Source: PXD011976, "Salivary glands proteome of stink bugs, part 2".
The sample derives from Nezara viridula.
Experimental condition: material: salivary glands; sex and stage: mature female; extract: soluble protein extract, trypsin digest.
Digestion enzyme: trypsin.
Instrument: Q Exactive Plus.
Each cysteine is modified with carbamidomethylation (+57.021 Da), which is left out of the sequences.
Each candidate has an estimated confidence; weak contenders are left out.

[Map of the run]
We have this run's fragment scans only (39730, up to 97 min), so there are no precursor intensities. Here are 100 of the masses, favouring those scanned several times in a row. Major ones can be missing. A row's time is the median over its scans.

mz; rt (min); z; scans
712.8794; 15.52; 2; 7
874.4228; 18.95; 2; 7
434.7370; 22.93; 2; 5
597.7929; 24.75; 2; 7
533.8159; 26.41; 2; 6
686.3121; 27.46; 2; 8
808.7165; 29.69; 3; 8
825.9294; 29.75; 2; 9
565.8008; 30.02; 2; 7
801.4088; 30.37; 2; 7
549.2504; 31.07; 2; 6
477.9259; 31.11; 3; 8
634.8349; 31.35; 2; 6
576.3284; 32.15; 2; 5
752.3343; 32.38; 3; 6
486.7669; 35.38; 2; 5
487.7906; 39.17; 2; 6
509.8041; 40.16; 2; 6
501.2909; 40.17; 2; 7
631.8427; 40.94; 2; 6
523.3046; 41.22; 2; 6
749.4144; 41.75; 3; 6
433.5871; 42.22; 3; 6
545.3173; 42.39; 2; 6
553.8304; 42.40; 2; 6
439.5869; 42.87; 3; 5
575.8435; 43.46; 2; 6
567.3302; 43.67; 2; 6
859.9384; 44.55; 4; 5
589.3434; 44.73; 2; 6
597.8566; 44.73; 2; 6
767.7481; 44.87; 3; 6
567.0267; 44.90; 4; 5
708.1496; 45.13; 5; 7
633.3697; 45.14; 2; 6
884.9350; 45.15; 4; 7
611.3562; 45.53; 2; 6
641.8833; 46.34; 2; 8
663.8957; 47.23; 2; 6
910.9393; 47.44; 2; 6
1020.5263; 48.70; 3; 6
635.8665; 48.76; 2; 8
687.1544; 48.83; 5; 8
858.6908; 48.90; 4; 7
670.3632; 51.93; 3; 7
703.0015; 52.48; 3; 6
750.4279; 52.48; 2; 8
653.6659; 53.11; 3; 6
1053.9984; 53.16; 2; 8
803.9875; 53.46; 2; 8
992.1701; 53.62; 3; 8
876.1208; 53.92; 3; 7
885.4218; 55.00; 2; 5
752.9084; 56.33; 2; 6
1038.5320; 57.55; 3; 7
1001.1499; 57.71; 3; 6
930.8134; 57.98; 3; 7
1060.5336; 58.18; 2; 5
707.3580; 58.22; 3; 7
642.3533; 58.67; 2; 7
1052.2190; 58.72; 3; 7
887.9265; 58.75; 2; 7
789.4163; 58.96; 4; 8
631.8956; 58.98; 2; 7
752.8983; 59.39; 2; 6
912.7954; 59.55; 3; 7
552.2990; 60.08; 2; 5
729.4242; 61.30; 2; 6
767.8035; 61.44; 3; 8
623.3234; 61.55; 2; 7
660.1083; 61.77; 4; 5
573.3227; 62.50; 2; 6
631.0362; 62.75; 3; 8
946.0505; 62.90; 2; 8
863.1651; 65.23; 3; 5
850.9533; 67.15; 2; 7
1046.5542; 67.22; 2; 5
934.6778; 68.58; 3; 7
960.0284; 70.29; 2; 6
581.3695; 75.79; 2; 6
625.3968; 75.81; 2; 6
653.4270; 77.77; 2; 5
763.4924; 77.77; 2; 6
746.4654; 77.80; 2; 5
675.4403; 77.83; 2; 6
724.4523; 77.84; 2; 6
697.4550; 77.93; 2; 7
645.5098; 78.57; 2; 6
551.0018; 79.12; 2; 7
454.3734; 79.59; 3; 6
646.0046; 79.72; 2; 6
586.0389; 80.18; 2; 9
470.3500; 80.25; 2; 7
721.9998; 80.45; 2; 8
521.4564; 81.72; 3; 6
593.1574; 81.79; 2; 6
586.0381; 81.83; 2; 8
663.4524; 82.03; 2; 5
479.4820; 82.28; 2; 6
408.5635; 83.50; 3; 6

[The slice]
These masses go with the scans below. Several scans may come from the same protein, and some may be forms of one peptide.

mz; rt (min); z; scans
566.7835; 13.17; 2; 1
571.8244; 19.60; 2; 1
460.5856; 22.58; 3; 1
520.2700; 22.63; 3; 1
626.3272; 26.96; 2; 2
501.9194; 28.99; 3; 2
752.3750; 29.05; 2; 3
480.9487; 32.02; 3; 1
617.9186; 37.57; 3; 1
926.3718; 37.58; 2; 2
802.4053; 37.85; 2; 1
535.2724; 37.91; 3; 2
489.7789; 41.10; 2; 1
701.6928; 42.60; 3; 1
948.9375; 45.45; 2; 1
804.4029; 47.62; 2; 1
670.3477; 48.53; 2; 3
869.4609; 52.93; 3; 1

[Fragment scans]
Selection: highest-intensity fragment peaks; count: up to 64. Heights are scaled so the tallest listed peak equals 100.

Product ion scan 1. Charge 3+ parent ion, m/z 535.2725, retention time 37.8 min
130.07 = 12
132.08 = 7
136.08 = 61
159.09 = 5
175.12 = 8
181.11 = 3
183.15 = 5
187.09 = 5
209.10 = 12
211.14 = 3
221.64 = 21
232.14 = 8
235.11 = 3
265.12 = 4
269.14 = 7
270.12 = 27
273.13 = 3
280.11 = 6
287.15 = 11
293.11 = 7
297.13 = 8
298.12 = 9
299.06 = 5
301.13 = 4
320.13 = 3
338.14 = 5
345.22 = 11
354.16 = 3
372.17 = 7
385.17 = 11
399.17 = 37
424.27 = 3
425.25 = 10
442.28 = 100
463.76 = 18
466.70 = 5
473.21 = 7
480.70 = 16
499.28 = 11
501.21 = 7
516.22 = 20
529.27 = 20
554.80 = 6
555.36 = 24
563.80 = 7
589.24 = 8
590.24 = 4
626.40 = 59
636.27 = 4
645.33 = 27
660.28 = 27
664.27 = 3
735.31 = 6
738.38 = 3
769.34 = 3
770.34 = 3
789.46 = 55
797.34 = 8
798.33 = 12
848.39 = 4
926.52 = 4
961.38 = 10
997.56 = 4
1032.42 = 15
Leading candidate: QWYEAHYALPLGR
P(correct): 99%
Could also be: -
Interpreted peaks: 175.12 = y1; 232.14 = y2; 345.22 = y3; 442.28 = y4; 221.64 = y4 2+; 555.36 = y5; 626.40 = y6; 789.46 = y7; 926.52 = y8; 463.76 = y8 2+; 997.56 = y9; 499.28 = y9 2+; 563.80 = y10 2+; 645.33 = y11 2+; 738.38 = y12 2+; 424.27 = y4-H2O; 425.25 = y4-NH3; 554.80 = y10-H2O 2+; 297.13 = b2-H2O; 298.12 = b2-NH3; 589.24 = b4-H2O; 660.28 = b5-H2O; 797.34 = b6-H2O; 798.33 = b6-NH3; 399.17 = b6-H2O 2+; 961.38 = b7-NH3; 480.70 = b7-H2O 2+; 1032.42 = b8-NH3; 516.22 = b8-H2O 2+; 287.15 = a2; 529.27 = parent-H2O 3+; 181.11 = internal AH-CO; 183.15 = internal LP-CO; 209.10 = internal AH; 211.14 = internal LP; 235.11 = internal YA; 265.12 = internal YE-CO; 273.13 = internal HY-CO; 293.11 = internal YE; 301.13 = internal HY; 320.13 = internal EAH-H2O; 338.14 = internal EAH; 372.17 = internal AHY; 501.21 = internal YEAH; 136.08 = Y immonium; 159.09 = W immonium

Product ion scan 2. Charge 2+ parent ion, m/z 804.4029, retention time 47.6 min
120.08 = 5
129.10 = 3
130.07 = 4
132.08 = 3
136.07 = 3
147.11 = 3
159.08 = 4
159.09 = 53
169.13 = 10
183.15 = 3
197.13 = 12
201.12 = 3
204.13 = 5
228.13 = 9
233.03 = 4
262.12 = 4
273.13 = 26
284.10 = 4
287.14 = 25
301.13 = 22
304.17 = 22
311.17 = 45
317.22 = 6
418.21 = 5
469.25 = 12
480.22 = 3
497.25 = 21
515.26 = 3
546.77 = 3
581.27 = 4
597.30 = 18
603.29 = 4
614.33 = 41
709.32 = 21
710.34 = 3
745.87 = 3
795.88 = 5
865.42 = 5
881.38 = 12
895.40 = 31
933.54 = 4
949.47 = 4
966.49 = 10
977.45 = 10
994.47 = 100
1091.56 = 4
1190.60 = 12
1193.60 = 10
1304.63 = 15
Leading candidate: ISNEHQWVPVNWV
P(correct): 99%
Could also be: -
Interpreted peaks: 304.17 = y2; 418.21 = y3; 614.33 = y5; 201.12 = b2; 581.27 = b5; 709.32 = b6; 895.40 = b7; 994.47 = b8; 1190.60 = b10; 1304.63 = b11; 745.87 = b12 2+; 597.30 = y5-NH3; 977.45 = b8-NH3; 966.49 = a8; 795.88 = parent-NH3 2+; 169.13 = internal VP-CO; 197.13 = internal VP; 273.13 = internal NW-CO; 301.13 = internal NW; 311.17 = internal PVN; 497.25 = internal PVNW; 159.09 = W immonium

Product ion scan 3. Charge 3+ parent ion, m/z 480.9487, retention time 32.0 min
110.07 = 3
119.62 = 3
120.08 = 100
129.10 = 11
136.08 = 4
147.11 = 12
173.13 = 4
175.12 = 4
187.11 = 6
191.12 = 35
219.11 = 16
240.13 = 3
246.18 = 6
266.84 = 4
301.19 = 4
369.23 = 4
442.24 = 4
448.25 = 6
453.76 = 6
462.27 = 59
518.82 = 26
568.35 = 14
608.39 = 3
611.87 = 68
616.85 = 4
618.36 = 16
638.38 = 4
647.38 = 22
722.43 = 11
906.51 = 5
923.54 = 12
Leading candidate: FASVIPLTSRPPR
P(correct): 99%
Could also be: -
Interpreted peaks: 175.12 = y1; 369.23 = y3; 923.54 = y8; 462.27 = y8 2+; 518.82 = y9 2+; 568.35 = y10 2+; 611.87 = y11 2+; 647.38 = y12 2+; 219.11 = b2; 906.51 = y8-NH3; 453.76 = y8-NH3 2+; 638.38 = y12-H2O 2+; 191.12 = a2; 187.11 = internal SV; 442.24 = internal TSRP; 120.08 = F immonium

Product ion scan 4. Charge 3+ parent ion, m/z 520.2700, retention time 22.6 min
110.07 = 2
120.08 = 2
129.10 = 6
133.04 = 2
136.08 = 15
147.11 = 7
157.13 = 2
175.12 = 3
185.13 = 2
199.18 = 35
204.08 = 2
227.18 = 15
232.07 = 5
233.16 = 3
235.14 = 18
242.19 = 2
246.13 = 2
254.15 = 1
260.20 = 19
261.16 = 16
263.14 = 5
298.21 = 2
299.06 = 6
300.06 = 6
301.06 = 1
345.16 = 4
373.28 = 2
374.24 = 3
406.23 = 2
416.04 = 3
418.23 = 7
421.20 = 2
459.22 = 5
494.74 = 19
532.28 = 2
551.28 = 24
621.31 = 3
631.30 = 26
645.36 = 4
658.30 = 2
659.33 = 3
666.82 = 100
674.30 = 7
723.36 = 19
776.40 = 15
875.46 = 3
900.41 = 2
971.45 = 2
Leading candidate: LLACLASRPGQCGR
P(correct): 99%
Could also be: -
Interpreted peaks: 175.12 = y1; 674.30 = y6; 459.22 = y8 2+; 494.74 = y9 2+; 551.28 = y10 2+; 631.30 = y11 2+; 421.20 = y11 3+; 666.82 = y12 2+; 723.36 = y13 2+; 227.18 = b2; 298.21 = b3; 900.41 = y8-NH3; 971.45 = y9-NH3; 658.30 = y12-NH3 2+; 199.18 = a2; 157.13 = internal LA-CO; 185.13 = internal LA; 204.08 = internal AC-CO; 232.07 = internal AC; 345.16 = internal LAC; 133.04 = C(cam) immonium

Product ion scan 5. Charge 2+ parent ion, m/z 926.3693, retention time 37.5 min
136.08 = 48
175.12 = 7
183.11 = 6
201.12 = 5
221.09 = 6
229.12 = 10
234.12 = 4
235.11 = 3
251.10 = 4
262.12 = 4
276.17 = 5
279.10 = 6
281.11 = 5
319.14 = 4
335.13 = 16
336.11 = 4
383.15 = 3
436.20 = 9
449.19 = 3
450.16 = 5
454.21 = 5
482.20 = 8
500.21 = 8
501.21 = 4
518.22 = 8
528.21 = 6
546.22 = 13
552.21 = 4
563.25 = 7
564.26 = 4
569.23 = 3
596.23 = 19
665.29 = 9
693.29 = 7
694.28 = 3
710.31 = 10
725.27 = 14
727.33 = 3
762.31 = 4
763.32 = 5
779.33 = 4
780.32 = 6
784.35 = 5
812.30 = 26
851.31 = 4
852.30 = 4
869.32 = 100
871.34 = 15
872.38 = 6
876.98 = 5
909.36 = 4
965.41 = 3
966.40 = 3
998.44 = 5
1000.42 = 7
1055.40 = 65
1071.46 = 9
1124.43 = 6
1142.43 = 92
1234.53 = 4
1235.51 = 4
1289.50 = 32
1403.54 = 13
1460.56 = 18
Leading candidate: LDYGNFSWGSECCTR
P(correct): 90%
Could also be: -
Interpreted peaks: 175.12 = y1; 276.17 = y2; 436.20 = y3; 596.23 = y4; 725.27 = y5; 812.30 = y6; 869.32 = y7; 1055.40 = y8; 528.21 = y8 2+; 1142.43 = y9; 1289.50 = y10; 1403.54 = y11; 1460.56 = y12; 229.12 = b2; 563.25 = b5; 710.31 = b6; 851.31 = y7-H2O; 852.30 = y7-NH3; 1124.43 = y9-H2O; 546.22 = b5-NH3; 693.29 = b6-NH3; 779.33 = b7-H2O; 780.32 = b7-NH3; 965.41 = b8-H2O; 966.40 = b8-NH3; 201.12 = a2; 221.09 = internal YG; 234.12 = internal NF-CO; 235.11 = internal FS; 251.10 = internal DY-CO; 262.12 = internal NF; 279.10 = internal DY; 319.14 = internal GNF; 335.13 = internal YGN; 450.16 = internal DYGN; 482.20 = internal YGNF; 136.08 = Y immonium

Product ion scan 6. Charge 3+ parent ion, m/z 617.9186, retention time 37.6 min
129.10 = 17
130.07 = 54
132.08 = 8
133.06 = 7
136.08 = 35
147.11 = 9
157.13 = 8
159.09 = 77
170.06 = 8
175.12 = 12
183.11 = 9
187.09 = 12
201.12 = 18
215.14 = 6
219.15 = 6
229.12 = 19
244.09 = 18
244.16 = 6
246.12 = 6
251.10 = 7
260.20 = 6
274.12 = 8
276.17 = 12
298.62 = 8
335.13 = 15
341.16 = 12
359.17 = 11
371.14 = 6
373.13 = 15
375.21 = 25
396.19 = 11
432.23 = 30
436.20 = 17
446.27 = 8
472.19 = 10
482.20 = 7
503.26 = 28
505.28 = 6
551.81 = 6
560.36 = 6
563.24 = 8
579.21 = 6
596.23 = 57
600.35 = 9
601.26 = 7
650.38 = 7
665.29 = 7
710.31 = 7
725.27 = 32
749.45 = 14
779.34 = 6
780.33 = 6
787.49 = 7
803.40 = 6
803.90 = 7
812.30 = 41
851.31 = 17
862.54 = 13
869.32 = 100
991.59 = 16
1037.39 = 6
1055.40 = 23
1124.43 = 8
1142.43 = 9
The same neutral mass as scan 5, in a different charge state and at about the same time. Shared peaks include that scan's y2, y3, y4, y5, y6, y7, y8 and y9.
Leading candidate: LDYGNFSWGSECCTR
P(correct): 99%
Could also be: -
Interpreted peaks: 175.12 = y1; 276.17 = y2; 436.20 = y3; 596.23 = y4; 298.62 = y4 2+; 725.27 = y5; 812.30 = y6; 869.32 = y7; 1055.40 = y8; 1142.43 = y9; 229.12 = b2; 563.24 = b5; 710.31 = b6; 851.31 = y7-H2O; 1037.39 = y8-H2O; 779.34 = b7-H2O; 201.12 = a2; 246.12 = internal SW-CO; 274.12 = internal SW; 335.13 = internal YGN; 482.20 = internal YGNF; 136.08 = Y immonium; 159.09 = W immonium

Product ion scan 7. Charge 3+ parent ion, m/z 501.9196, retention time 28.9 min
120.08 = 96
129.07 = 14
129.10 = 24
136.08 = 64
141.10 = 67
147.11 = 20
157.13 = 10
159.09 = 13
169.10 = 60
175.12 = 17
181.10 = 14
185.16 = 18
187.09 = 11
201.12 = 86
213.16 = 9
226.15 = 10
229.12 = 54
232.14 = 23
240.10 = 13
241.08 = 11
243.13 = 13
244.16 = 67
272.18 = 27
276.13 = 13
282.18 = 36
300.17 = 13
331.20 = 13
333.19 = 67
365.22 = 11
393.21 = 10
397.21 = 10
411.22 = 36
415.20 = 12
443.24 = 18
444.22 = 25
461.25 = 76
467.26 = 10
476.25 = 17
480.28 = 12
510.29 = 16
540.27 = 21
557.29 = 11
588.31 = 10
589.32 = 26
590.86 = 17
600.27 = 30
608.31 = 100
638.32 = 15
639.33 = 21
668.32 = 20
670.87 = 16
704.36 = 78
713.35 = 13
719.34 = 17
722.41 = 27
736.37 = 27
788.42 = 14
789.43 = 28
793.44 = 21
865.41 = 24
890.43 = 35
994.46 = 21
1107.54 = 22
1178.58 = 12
Leading candidate: VEPALEEQFQTGR
P(correct): 99%
Could also be: -
Interpreted peaks: 175.12 = y1; 232.14 = y2; 333.19 = y3; 461.25 = y4; 608.31 = y5; 736.37 = y6; 865.41 = y7; 994.46 = y8; 1107.54 = y9; 1178.58 = y10; 638.32 = y11 2+; 229.12 = b2; 397.21 = b4; 510.29 = b5; 639.33 = b6; 443.24 = y4-H2O; 444.22 = y4-NH3; 719.34 = y6-NH3; 201.12 = a2; 141.10 = internal PA-CO; 169.10 = internal PA; 243.13 = internal LE; 276.13 = internal QF; 282.18 = internal PAL; 411.22 = internal EPAL; 540.27 = internal PALEE; 668.32 = internal PALEEQ; 120.08 = F immonium

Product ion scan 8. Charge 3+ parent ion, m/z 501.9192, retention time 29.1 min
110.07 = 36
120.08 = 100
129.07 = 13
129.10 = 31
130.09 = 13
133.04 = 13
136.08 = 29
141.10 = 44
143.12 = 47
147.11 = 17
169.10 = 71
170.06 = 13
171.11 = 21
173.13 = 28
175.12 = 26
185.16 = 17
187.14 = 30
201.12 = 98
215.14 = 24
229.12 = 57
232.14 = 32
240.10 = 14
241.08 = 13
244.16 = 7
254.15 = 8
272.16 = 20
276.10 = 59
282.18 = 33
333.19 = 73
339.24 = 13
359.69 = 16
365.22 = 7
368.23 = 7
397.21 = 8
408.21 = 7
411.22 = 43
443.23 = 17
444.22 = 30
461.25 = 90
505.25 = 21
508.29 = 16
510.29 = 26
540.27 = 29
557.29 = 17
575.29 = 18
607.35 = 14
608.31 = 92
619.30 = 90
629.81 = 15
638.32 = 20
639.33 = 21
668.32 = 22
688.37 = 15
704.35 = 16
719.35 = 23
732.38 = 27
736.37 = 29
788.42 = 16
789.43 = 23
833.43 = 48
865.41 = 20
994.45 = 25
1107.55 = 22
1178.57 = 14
The same precursor as scan 7 and at about the same time. Shared peaks include scan 7's y4, y5, y6, y7, y8, y9, y10 and y11 2+.
Leading candidate: VEPALEEQFQTGR
P(correct): 99%
Could also be: -
Interpreted peaks: 175.12 = y1; 232.14 = y2; 333.19 = y3; 461.25 = y4; 608.31 = y5; 736.37 = y6; 865.41 = y7; 994.45 = y8; 1107.55 = y9; 1178.57 = y10; 638.32 = y11 2+; 229.12 = b2; 397.21 = b4; 510.29 = b5; 639.33 = b6; 443.23 = y4-H2O; 444.22 = y4-NH3; 719.35 = y6-NH3; 359.69 = y6-H2O 2+; 629.81 = y11-NH3 2+; 201.12 = a2; 141.10 = internal PA-CO; 169.10 = internal PA; 282.18 = internal PAL; 411.22 = internal EPAL; 540.27 = internal PALEE; 668.32 = internal PALEEQ; 120.08 = F immonium

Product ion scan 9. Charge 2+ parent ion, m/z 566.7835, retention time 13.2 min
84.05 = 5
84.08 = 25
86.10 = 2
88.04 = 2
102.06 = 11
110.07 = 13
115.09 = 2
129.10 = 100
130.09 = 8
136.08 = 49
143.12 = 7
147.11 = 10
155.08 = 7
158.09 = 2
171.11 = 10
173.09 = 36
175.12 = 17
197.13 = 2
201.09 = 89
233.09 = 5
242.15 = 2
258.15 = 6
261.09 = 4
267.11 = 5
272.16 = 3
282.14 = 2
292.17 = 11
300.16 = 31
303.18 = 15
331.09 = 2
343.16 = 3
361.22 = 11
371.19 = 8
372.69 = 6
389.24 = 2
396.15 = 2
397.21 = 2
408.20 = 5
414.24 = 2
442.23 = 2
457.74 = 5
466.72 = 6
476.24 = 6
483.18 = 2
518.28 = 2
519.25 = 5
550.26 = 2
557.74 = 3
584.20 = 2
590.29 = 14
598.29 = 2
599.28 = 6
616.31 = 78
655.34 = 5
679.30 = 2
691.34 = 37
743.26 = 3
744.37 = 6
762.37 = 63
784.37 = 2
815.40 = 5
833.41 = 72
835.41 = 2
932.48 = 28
Leading candidate: AEVAATNDSVR
P(correct): 99%
Could also be: -
Interpreted peaks: 175.12 = y1; 361.22 = y3; 476.24 = y4; 590.29 = y5; 691.34 = y6; 762.37 = y7; 833.41 = y8; 932.48 = y9; 201.09 = b2; 300.16 = b3; 371.19 = b4; 442.23 = b5; 158.09 = y1-NH3; 815.40 = y8-H2O; 408.20 = y8-H2O 2+; 457.74 = y9-H2O 2+; 282.14 = b3-H2O; 173.09 = a2; 272.16 = a3; 414.24 = a5; 143.12 = internal VA-CO; 171.11 = internal VA; 242.15 = internal VAA; 84.05 = E-H2O immonium; 88.04 = D immonium; 102.06 = E immonium

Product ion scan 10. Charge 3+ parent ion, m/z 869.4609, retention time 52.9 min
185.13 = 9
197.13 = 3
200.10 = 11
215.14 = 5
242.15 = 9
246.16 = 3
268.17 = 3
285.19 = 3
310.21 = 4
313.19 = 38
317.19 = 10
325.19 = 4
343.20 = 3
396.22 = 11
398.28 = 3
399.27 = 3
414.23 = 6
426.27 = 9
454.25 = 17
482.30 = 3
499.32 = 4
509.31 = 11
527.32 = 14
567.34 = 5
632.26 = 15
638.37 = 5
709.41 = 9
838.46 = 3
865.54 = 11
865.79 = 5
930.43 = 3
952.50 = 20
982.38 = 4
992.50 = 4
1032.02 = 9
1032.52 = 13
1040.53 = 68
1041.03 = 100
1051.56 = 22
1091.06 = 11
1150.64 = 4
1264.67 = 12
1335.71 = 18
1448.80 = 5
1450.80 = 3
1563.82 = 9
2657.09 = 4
Leading candidate: LAQLTPGFSGADIANVVNEAALHAAR
P(correct): 99%
Could also be: -
Interpreted peaks: 246.16 = y2; 317.19 = y3; 454.25 = y4; 567.34 = y5; 638.37 = y6; 709.41 = y7; 838.46 = y8; 952.50 = y9; 1051.56 = y10; 1150.64 = y11; 1264.67 = y12; 1335.71 = y13; 1448.80 = y14; 1563.82 = y15; 1040.53 = y21 2+; 1091.06 = y22 2+; 185.13 = b2; 313.19 = b3; 426.27 = b4; 527.32 = b5; 1032.02 = y21-NH3 2+; 509.31 = b5-H2O; 285.19 = a3; 398.28 = a4; 499.32 = a5; 197.13 = internal LT-H2O; 200.10 = internal AQ; 215.14 = internal LT; 242.15 = internal QL; 325.19 = internal QLT-H2O; 343.20 = internal QLT; 414.23 = internal AQLT; 1032.52 = y21-NH3 2+ isotope; 1041.03 = y21 2+ isotope

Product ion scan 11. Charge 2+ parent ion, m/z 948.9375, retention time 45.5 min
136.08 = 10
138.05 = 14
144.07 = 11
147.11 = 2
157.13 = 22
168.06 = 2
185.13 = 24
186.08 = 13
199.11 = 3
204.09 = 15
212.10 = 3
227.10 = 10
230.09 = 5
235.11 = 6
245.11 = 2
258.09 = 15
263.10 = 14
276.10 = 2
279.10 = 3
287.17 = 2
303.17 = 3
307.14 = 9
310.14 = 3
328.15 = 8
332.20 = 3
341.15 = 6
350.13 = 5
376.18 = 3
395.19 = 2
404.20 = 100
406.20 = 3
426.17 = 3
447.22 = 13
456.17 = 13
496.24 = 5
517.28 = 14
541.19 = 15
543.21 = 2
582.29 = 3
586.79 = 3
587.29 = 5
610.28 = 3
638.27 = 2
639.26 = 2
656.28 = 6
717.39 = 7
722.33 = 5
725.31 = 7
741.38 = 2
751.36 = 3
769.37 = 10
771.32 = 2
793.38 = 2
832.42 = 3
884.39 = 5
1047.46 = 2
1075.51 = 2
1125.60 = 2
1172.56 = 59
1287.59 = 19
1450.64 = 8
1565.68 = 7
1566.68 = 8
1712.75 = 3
Leading candidate: ALFDYDPNEDSLLPCK
P(correct): 99%
Could also be: -
Interpreted peaks: 147.11 = y1; 307.14 = y2; 404.20 = y3; 517.28 = y4; 717.39 = y6; 832.42 = y7; 1075.51 = y9; 1172.56 = y10; 586.79 = y10 2+; 1287.59 = y11; 1450.64 = y12; 1565.68 = y13; 1712.75 = y14; 185.13 = b2; 332.20 = b3; 447.22 = b4; 610.28 = b5; 725.31 = b6; 157.13 = a2; 582.29 = a5; 212.10 = internal PN; 230.09 = internal PC-CO; 235.11 = internal FD-CO; 258.09 = internal PC; 263.10 = internal FD; 279.10 = internal DY; 341.15 = internal PNE; 376.18 = internal LFD; 426.17 = internal FDY; 456.17 = internal DPNE; 541.19 = internal FDYD; 543.21 = internal PNEDS; 656.28 = internal PNEDSL; 136.08 = Y immonium; 1566.68 = y13 isotope

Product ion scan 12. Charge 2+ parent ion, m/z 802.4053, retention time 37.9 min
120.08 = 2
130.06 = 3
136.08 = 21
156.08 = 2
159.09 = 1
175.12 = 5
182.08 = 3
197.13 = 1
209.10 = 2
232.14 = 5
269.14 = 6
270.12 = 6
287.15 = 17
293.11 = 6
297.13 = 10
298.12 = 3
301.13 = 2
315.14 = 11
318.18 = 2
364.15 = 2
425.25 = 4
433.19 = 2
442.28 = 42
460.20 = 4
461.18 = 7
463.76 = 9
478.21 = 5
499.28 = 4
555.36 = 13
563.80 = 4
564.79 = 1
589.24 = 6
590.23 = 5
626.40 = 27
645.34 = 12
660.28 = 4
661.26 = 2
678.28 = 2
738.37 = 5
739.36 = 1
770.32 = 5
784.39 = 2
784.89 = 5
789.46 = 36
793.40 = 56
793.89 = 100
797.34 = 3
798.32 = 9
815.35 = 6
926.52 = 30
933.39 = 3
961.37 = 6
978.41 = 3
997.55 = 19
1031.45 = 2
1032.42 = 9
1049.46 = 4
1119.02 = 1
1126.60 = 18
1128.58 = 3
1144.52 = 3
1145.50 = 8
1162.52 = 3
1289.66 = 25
The same neutral mass as scan 1, in a different charge state and at about the same time. Shared peaks include that scan's y7, y8, y8 2+, y9, y9 2+, y10 2+, y11 2+ and y12 2+.
Leading candidate: QWYEAHYALPLGR
P(correct): 99%
Could also be: -
Interpreted peaks: 175.12 = y1; 232.14 = y2; 442.28 = y4; 555.36 = y5; 626.40 = y6; 789.46 = y7; 926.52 = y8; 463.76 = y8 2+; 997.55 = y9; 499.28 = y9 2+; 1126.60 = y10; 563.80 = y10 2+; 1289.66 = y11; 645.34 = y11 2+; 738.37 = y12 2+; 315.14 = b2; 478.21 = b3; 678.28 = b5; 815.35 = b6; 978.41 = b7; 1162.52 = b9; 425.25 = y4-NH3; 297.13 = b2-H2O; 298.12 = b2-NH3; 460.20 = b3-H2O; 461.18 = b3-NH3; 589.24 = b4-H2O; 590.23 = b4-NH3; 660.28 = b5-H2O; 661.26 = b5-NH3; 797.34 = b6-H2O; 798.32 = b6-NH3; 961.37 = b7-NH3; 1032.42 = b8-NH3; 1144.52 = b9-H2O; 1145.50 = b9-NH3; 287.15 = a2; 793.40 = parent-H2O 2+; 793.89 = parent-NH3 2+; 209.10 = internal AH; 293.11 = internal YE; 301.13 = internal HY; 364.15 = internal YEA; 136.08 = Y immonium; 159.09 = W immonium

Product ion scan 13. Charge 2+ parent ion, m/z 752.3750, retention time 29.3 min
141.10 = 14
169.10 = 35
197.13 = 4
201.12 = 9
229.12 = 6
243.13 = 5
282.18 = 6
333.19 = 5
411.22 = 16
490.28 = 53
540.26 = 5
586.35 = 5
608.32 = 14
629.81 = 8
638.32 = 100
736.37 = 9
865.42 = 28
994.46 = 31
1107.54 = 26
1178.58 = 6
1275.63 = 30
Same neutral mass as scan 8, in a different charge state and at about the same time. The peaks in common include scan 8's y3, y5, y6, y7, y8, y9, y10 and y11 2+.
Leading candidate: VEPALEEQFQTGR
P(correct): 99%
Could also be: -
Interpreted peaks: 333.19 = y3; 608.32 = y5; 736.37 = y6; 865.42 = y7; 994.46 = y8; 1107.54 = y9; 1178.58 = y10; 1275.63 = y11; 638.32 = y11 2+; 229.12 = b2; 629.81 = y11-NH3 2+; 201.12 = a2; 141.10 = internal PA-CO; 169.10 = internal PA; 243.13 = internal LE; 282.18 = internal PAL; 411.22 = internal EPAL; 540.26 = internal PALEE

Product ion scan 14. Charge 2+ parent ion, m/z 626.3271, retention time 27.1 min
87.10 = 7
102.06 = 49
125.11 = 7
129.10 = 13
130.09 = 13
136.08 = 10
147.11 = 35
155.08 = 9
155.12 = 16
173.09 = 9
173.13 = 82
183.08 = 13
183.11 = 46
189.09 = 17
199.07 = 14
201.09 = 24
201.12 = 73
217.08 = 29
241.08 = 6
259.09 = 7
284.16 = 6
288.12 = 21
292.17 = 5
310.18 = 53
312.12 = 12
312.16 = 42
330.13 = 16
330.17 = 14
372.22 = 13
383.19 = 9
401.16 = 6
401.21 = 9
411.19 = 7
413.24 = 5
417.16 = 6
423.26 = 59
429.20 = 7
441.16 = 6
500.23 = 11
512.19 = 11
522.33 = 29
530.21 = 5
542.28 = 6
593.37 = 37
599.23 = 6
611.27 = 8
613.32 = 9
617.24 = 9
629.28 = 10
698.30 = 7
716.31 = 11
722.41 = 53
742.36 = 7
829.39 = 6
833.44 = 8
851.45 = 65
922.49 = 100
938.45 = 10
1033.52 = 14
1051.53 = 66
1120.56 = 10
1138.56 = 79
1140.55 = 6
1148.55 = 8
Leading candidate: LSEAEEAVLYK
P(correct): 99%
Could also be: -
Interpreted peaks: 147.11 = y1; 310.18 = y2; 423.26 = y3; 522.33 = y4; 593.37 = y5; 722.41 = y6; 851.45 = y7; 922.49 = y8; 1051.53 = y9; 1138.56 = y10; 201.12 = b2; 330.17 = b3; 829.39 = b8; 129.10 = y1-H2O; 130.09 = y1-NH3; 292.17 = y2-H2O; 833.44 = y7-H2O; 1033.52 = y9-H2O; 1120.56 = y10-H2O; 183.11 = b2-H2O; 312.16 = b3-H2O; 383.19 = b4-H2O; 173.13 = a2; 173.09 = internal EA-CO; 183.08 = internal EA-H2O; 189.09 = internal SE-CO; 199.07 = internal SE-H2O; 201.09 = internal EA; 217.08 = internal SE; 241.08 = internal EE-H2O; 259.09 = internal EE; 288.12 = internal SEA; 312.12 = internal EAE-H2O; 330.13 = internal EAE; 401.16 = internal AEEA; 413.24 = internal EAVL; 417.16 = internal SEAE; 429.20 = internal EEAV; 102.06 = E immonium; 136.08 = Y immonium

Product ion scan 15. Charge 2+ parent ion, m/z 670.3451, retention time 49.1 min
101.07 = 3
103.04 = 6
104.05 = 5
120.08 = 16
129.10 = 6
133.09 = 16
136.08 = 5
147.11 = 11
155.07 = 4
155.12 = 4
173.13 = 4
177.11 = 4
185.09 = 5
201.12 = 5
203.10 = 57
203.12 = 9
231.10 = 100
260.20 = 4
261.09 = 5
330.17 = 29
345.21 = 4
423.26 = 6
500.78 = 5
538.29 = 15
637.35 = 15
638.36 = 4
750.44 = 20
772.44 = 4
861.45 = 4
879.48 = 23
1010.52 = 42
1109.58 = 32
Leading candidate: TEVMEIVDYLK
P(correct): 99%
Could also be: -
Interpreted peaks: 147.11 = y1; 260.20 = y2; 423.26 = y3; 538.29 = y4; 637.35 = y5; 750.44 = y6; 879.48 = y7; 1010.52 = y8; 1109.58 = y9; 231.10 = b2; 330.17 = b3; 129.10 = y1-H2O; 203.10 = a2; 261.09 = internal ME; 104.05 = M immonium; 136.08 = Y immonium

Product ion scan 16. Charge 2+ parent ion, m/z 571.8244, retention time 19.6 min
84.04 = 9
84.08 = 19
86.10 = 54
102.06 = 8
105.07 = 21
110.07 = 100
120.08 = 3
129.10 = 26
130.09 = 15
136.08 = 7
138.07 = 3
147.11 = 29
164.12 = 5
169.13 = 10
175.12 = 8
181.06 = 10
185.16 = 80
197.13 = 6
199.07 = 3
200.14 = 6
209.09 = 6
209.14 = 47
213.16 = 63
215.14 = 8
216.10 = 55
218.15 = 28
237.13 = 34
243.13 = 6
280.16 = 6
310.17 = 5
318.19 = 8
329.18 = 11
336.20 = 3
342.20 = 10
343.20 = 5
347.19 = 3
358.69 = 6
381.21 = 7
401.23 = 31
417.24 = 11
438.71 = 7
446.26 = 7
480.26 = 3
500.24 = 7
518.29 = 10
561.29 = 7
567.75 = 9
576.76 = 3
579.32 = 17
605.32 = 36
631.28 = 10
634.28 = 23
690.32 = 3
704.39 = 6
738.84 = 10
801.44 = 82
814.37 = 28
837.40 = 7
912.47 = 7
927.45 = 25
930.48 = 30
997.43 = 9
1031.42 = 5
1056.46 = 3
Leading candidate: VIEPVSTGNVK
P(correct): 99%
Could also be: -
Interpreted peaks: 147.11 = y1; 417.24 = y4; 518.29 = y5; 605.32 = y6; 704.39 = y7; 801.44 = y8; 401.23 = y8 2+; 930.48 = y9; 213.16 = b2; 342.20 = b3; 129.10 = y1-H2O; 130.09 = y1-NH3; 343.20 = y3-NH3; 912.47 = y9-H2O; 185.16 = a2; 169.13 = internal PV-CO; 197.13 = internal PV; 215.14 = internal IE-CO; 243.13 = internal IE; 84.04 = E-H2O immonium; 84.08 = K-NH3 immonium; 86.10 = L/I immonium; 102.06 = E immonium

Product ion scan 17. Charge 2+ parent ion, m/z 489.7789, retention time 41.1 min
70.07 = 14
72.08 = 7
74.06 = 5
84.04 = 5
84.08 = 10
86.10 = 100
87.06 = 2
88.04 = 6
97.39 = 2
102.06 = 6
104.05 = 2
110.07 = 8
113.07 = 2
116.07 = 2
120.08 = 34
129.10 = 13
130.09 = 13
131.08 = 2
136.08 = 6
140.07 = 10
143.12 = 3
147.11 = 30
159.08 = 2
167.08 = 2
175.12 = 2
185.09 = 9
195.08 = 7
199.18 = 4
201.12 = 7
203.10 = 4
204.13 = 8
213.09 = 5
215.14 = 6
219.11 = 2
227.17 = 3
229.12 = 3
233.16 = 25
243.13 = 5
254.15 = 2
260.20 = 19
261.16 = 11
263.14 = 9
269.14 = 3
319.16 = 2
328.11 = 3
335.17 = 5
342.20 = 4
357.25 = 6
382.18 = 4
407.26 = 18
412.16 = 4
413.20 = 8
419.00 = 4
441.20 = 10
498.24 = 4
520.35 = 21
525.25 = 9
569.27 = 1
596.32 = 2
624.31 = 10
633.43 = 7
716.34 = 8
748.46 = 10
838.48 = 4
Leading candidate: ETDLLFLK
P(correct): 99%
Could also be: -
Interpreted peaks: 147.11 = y1; 260.20 = y2; 407.26 = y3; 520.35 = y4; 633.43 = y5; 748.46 = y6; 129.10 = y1-H2O; 130.09 = y1-NH3; 213.09 = b2-H2O; 328.11 = b3-H2O; 441.20 = b4-H2O; 102.06 = a1; 203.10 = a2; 199.18 = internal LL-CO; 201.12 = internal DL-CO; 227.17 = internal LL; 229.12 = internal DL; 233.16 = internal LF-CO; 261.16 = internal LF; 342.20 = internal DLL; 74.06 = T immonium; 84.04 = E-H2O immonium; 84.08 = K-NH3 immonium; 86.10 = L/I immonium; 88.04 = D immonium; 120.08 = F immonium

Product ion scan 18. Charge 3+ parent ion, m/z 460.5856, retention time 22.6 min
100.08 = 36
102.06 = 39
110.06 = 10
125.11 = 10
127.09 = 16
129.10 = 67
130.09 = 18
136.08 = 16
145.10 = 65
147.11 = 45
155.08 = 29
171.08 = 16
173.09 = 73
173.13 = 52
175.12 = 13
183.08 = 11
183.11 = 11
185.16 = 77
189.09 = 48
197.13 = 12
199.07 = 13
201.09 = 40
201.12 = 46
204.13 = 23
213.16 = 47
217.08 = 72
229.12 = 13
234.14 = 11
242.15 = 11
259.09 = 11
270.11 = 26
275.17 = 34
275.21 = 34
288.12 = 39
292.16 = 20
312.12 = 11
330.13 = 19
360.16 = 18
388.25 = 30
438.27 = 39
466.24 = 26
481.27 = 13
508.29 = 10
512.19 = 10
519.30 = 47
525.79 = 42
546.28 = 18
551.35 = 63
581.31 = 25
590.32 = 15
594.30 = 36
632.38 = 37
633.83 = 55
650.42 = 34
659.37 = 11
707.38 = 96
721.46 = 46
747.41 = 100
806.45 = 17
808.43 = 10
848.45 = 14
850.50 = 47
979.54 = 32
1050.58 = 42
Against scan 14, this peptide measures about 128.10 Da heavier. Shared peaks include that scan's b2 and y1. Shifted by that mass: that scan's y2 to 438.27 (y3 here), y3 to 551.35 (y4 here), y4 to 650.42 (y5 here), y5 to 721.46 (y6 here), y6 to 850.50 (y7 here).
Leading candidate: LSEAEEAVLYKK
P(correct): 99%
Could also be: -
Interpreted peaks: 147.11 = y1; 275.21 = y2; 438.27 = y3; 551.35 = y4; 650.42 = y5; 721.46 = y6; 850.50 = y7; 979.54 = y8; 1050.58 = y9; 525.79 = y9 2+; 590.32 = y10 2+; 633.83 = y11 2+; 201.12 = b2; 129.10 = y1-H2O; 130.09 = y1-NH3; 481.27 = y8-H2O 2+; 581.31 = y10-H2O 2+; 183.11 = b2-H2O; 173.13 = a2; 312.12 = internal EAE-H2O; 330.13 = internal EAE; 102.06 = E immonium; 136.08 = Y immonium
Likely co-fragmented peptide: ATDIMLAGK (2+), giving 173.09 = b2; 204.13 = y2; 275.17 = y3; 288.12 = b3; 388.25 = y4; 519.30 = y5; 632.38 = y6; 747.41 = y7; 848.45 = y8

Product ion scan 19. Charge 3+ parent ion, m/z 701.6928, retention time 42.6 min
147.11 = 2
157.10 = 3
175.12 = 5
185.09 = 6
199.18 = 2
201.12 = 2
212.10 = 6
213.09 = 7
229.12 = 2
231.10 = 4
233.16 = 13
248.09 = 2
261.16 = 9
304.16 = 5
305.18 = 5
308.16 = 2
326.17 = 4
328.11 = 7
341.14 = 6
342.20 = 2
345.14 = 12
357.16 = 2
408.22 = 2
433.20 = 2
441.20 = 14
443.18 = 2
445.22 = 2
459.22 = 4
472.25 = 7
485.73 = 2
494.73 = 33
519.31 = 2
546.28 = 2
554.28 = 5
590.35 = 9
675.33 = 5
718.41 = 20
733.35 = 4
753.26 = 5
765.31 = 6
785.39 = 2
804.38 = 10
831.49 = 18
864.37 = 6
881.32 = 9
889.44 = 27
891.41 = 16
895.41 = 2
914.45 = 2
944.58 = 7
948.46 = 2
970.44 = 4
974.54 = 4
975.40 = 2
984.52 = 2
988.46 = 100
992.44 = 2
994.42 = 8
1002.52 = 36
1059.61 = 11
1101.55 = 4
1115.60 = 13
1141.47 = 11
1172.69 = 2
Leading candidate: KVEGN[Deamidated]GFVGLIPSEELEER
P(correct): 90%
Could also be: -
Interpreted peaks: 175.12 = y1; 304.16 = y2; 433.20 = y3; 546.28 = y4; 675.33 = y5; 804.38 = y6; 891.41 = y7; 988.46 = y8; 494.73 = y8 2+; 1101.55 = y9; 733.35 = b7; 889.44 = b9; 445.22 = b9 2+; 1002.52 = b10; 1115.60 = b11; 970.44 = y8-H2O; 485.73 = y8-H2O 2+; 984.52 = b10-H2O; 157.10 = internal VG; 185.09 = internal PS; 201.12 = internal VE-CO; 229.12 = internal VE; 443.18 = internal PSEE

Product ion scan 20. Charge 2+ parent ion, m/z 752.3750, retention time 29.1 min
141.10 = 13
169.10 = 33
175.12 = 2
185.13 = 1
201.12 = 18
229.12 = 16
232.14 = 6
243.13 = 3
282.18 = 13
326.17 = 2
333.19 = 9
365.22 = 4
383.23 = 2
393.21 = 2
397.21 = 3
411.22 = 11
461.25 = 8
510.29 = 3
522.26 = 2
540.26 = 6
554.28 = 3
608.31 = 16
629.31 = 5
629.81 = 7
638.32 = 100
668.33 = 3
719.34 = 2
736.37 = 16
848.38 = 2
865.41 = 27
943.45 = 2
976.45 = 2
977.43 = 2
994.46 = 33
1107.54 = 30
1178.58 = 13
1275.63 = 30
The same precursor as scan 13 and at about the same time. Shared peaks include that scan's y5, y6, y7, y8, y9, y10, y11 and y11 2+.
Leading candidate: VEPALEEQFQTGR
P(correct): 99%
Could also be: -
Interpreted peaks: 175.12 = y1; 232.14 = y2; 333.19 = y3; 461.25 = y4; 608.31 = y5; 736.37 = y6; 865.41 = y7; 994.46 = y8; 1107.54 = y9; 554.28 = y9 2+; 1178.58 = y10; 1275.63 = y11; 638.32 = y11 2+; 229.12 = b2; 326.17 = b3; 397.21 = b4; 510.29 = b5; 719.34 = y6-NH3; 848.38 = y7-NH3; 976.45 = y8-H2O; 977.43 = y8-NH3; 629.31 = y11-H2O 2+; 629.81 = y11-NH3 2+; 201.12 = a2; 141.10 = internal PA-CO; 169.10 = internal PA; 185.13 = internal AL; 243.13 = internal LE; 282.18 = internal PAL; 411.22 = internal EPAL; 540.26 = internal PALEE

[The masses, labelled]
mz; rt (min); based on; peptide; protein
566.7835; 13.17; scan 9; AEVAATNDSVR; MAGUK p55 subfamily member 6 (A0A9P0E8D9)
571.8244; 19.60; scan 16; VIEPVSTGNVK; MAGUK p55 subfamily member 6 (A0A9P0E8D9)
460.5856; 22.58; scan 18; LSEAEEAVLYKK; 40S ribosomal protein S8 (A0A9P0HL02)
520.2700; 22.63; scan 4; LLACLASRPGQCGR; 40S ribosomal protein S8 (A0A9P0HL02)
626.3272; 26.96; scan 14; LSEAEEAVLYK; 40S ribosomal protein S8 (A0A9P0HL02)
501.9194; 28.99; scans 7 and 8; VEPALEEQFQTGR; 40S ribosomal protein S8 (A0A9P0HL02)
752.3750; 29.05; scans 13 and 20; VEPALEEQFQTGR; 40S ribosomal protein S8 (A0A9P0HL02)
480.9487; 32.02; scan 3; FASVIPLTSRPPR; MAGUK p55 subfamily member 6 (A0A9P0E8D9)
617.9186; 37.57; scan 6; LDYGNFSWGSECCTR; 40S ribosomal protein S8 (A0A9P0HL02)
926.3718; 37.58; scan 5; LDYGNFSWGSECCTR; 40S ribosomal protein S8 (A0A9P0HL02)
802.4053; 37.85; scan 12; QWYEAHYALPLGR; 40S ribosomal protein S8 (A0A9P0HL02)
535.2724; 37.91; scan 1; QWYEAHYALPLGR; 40S ribosomal protein S8 (A0A9P0HL02)
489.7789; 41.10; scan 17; ETDLLFLK; MAGUK p55 subfamily member 6 (A0A9P0E8D9)
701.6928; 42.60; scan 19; KVEGN[Deamidated]GFVGLIPSEELEER; MAGUK p55 subfamily member 6 (A0A9P0E8D9)
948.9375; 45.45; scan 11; ALFDYDPNEDSLLPCK; MAGUK p55 subfamily member 6 (A0A9P0E8D9)
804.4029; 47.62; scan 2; ISNEHQWVPVNWV; MAGUK p55 subfamily member 6 (A0A9P0E8D9)
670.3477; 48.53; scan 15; TEVMEIVDYLK; AAA+ ATPase domain-containing protein (A0A9P0H7W9)
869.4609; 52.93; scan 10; LAQLTPGFSGADIANVVNEAALHAAR; AAA+ ATPase domain-containing protein (A0A9P0H7W9)

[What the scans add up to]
- Scans 1, 4, 5, 6, 7, 8, 12, 13, 14, 18 and 20: 6 peptides of 40S ribosomal protein S8 (NEZAVI_LOCUS12249, A0A9P0HL02). These scans cover residues 64-78, 115-127, 133-144 and 162-188 of its 212 residues.
- Scans 2, 3, 9, 11, 16, 17 and 19: 7 peptides of MAGUK p55 subfamily member 6 (NEZAVI_LOCUS2783, A0A9P0E8D9). These scans cover residues 37-44, 68-78, 206-216, 239-254, 281-299, 385-397 and 572-584 of its 585 residues.
- Scans 10 and 15: 2 peptides of AAA+ ATPase domain-containing protein (NEZAVI_LOCUS6917, A0A9P0H7W9). These scans cover residues 312-322 and 504-529 of its 781 residues.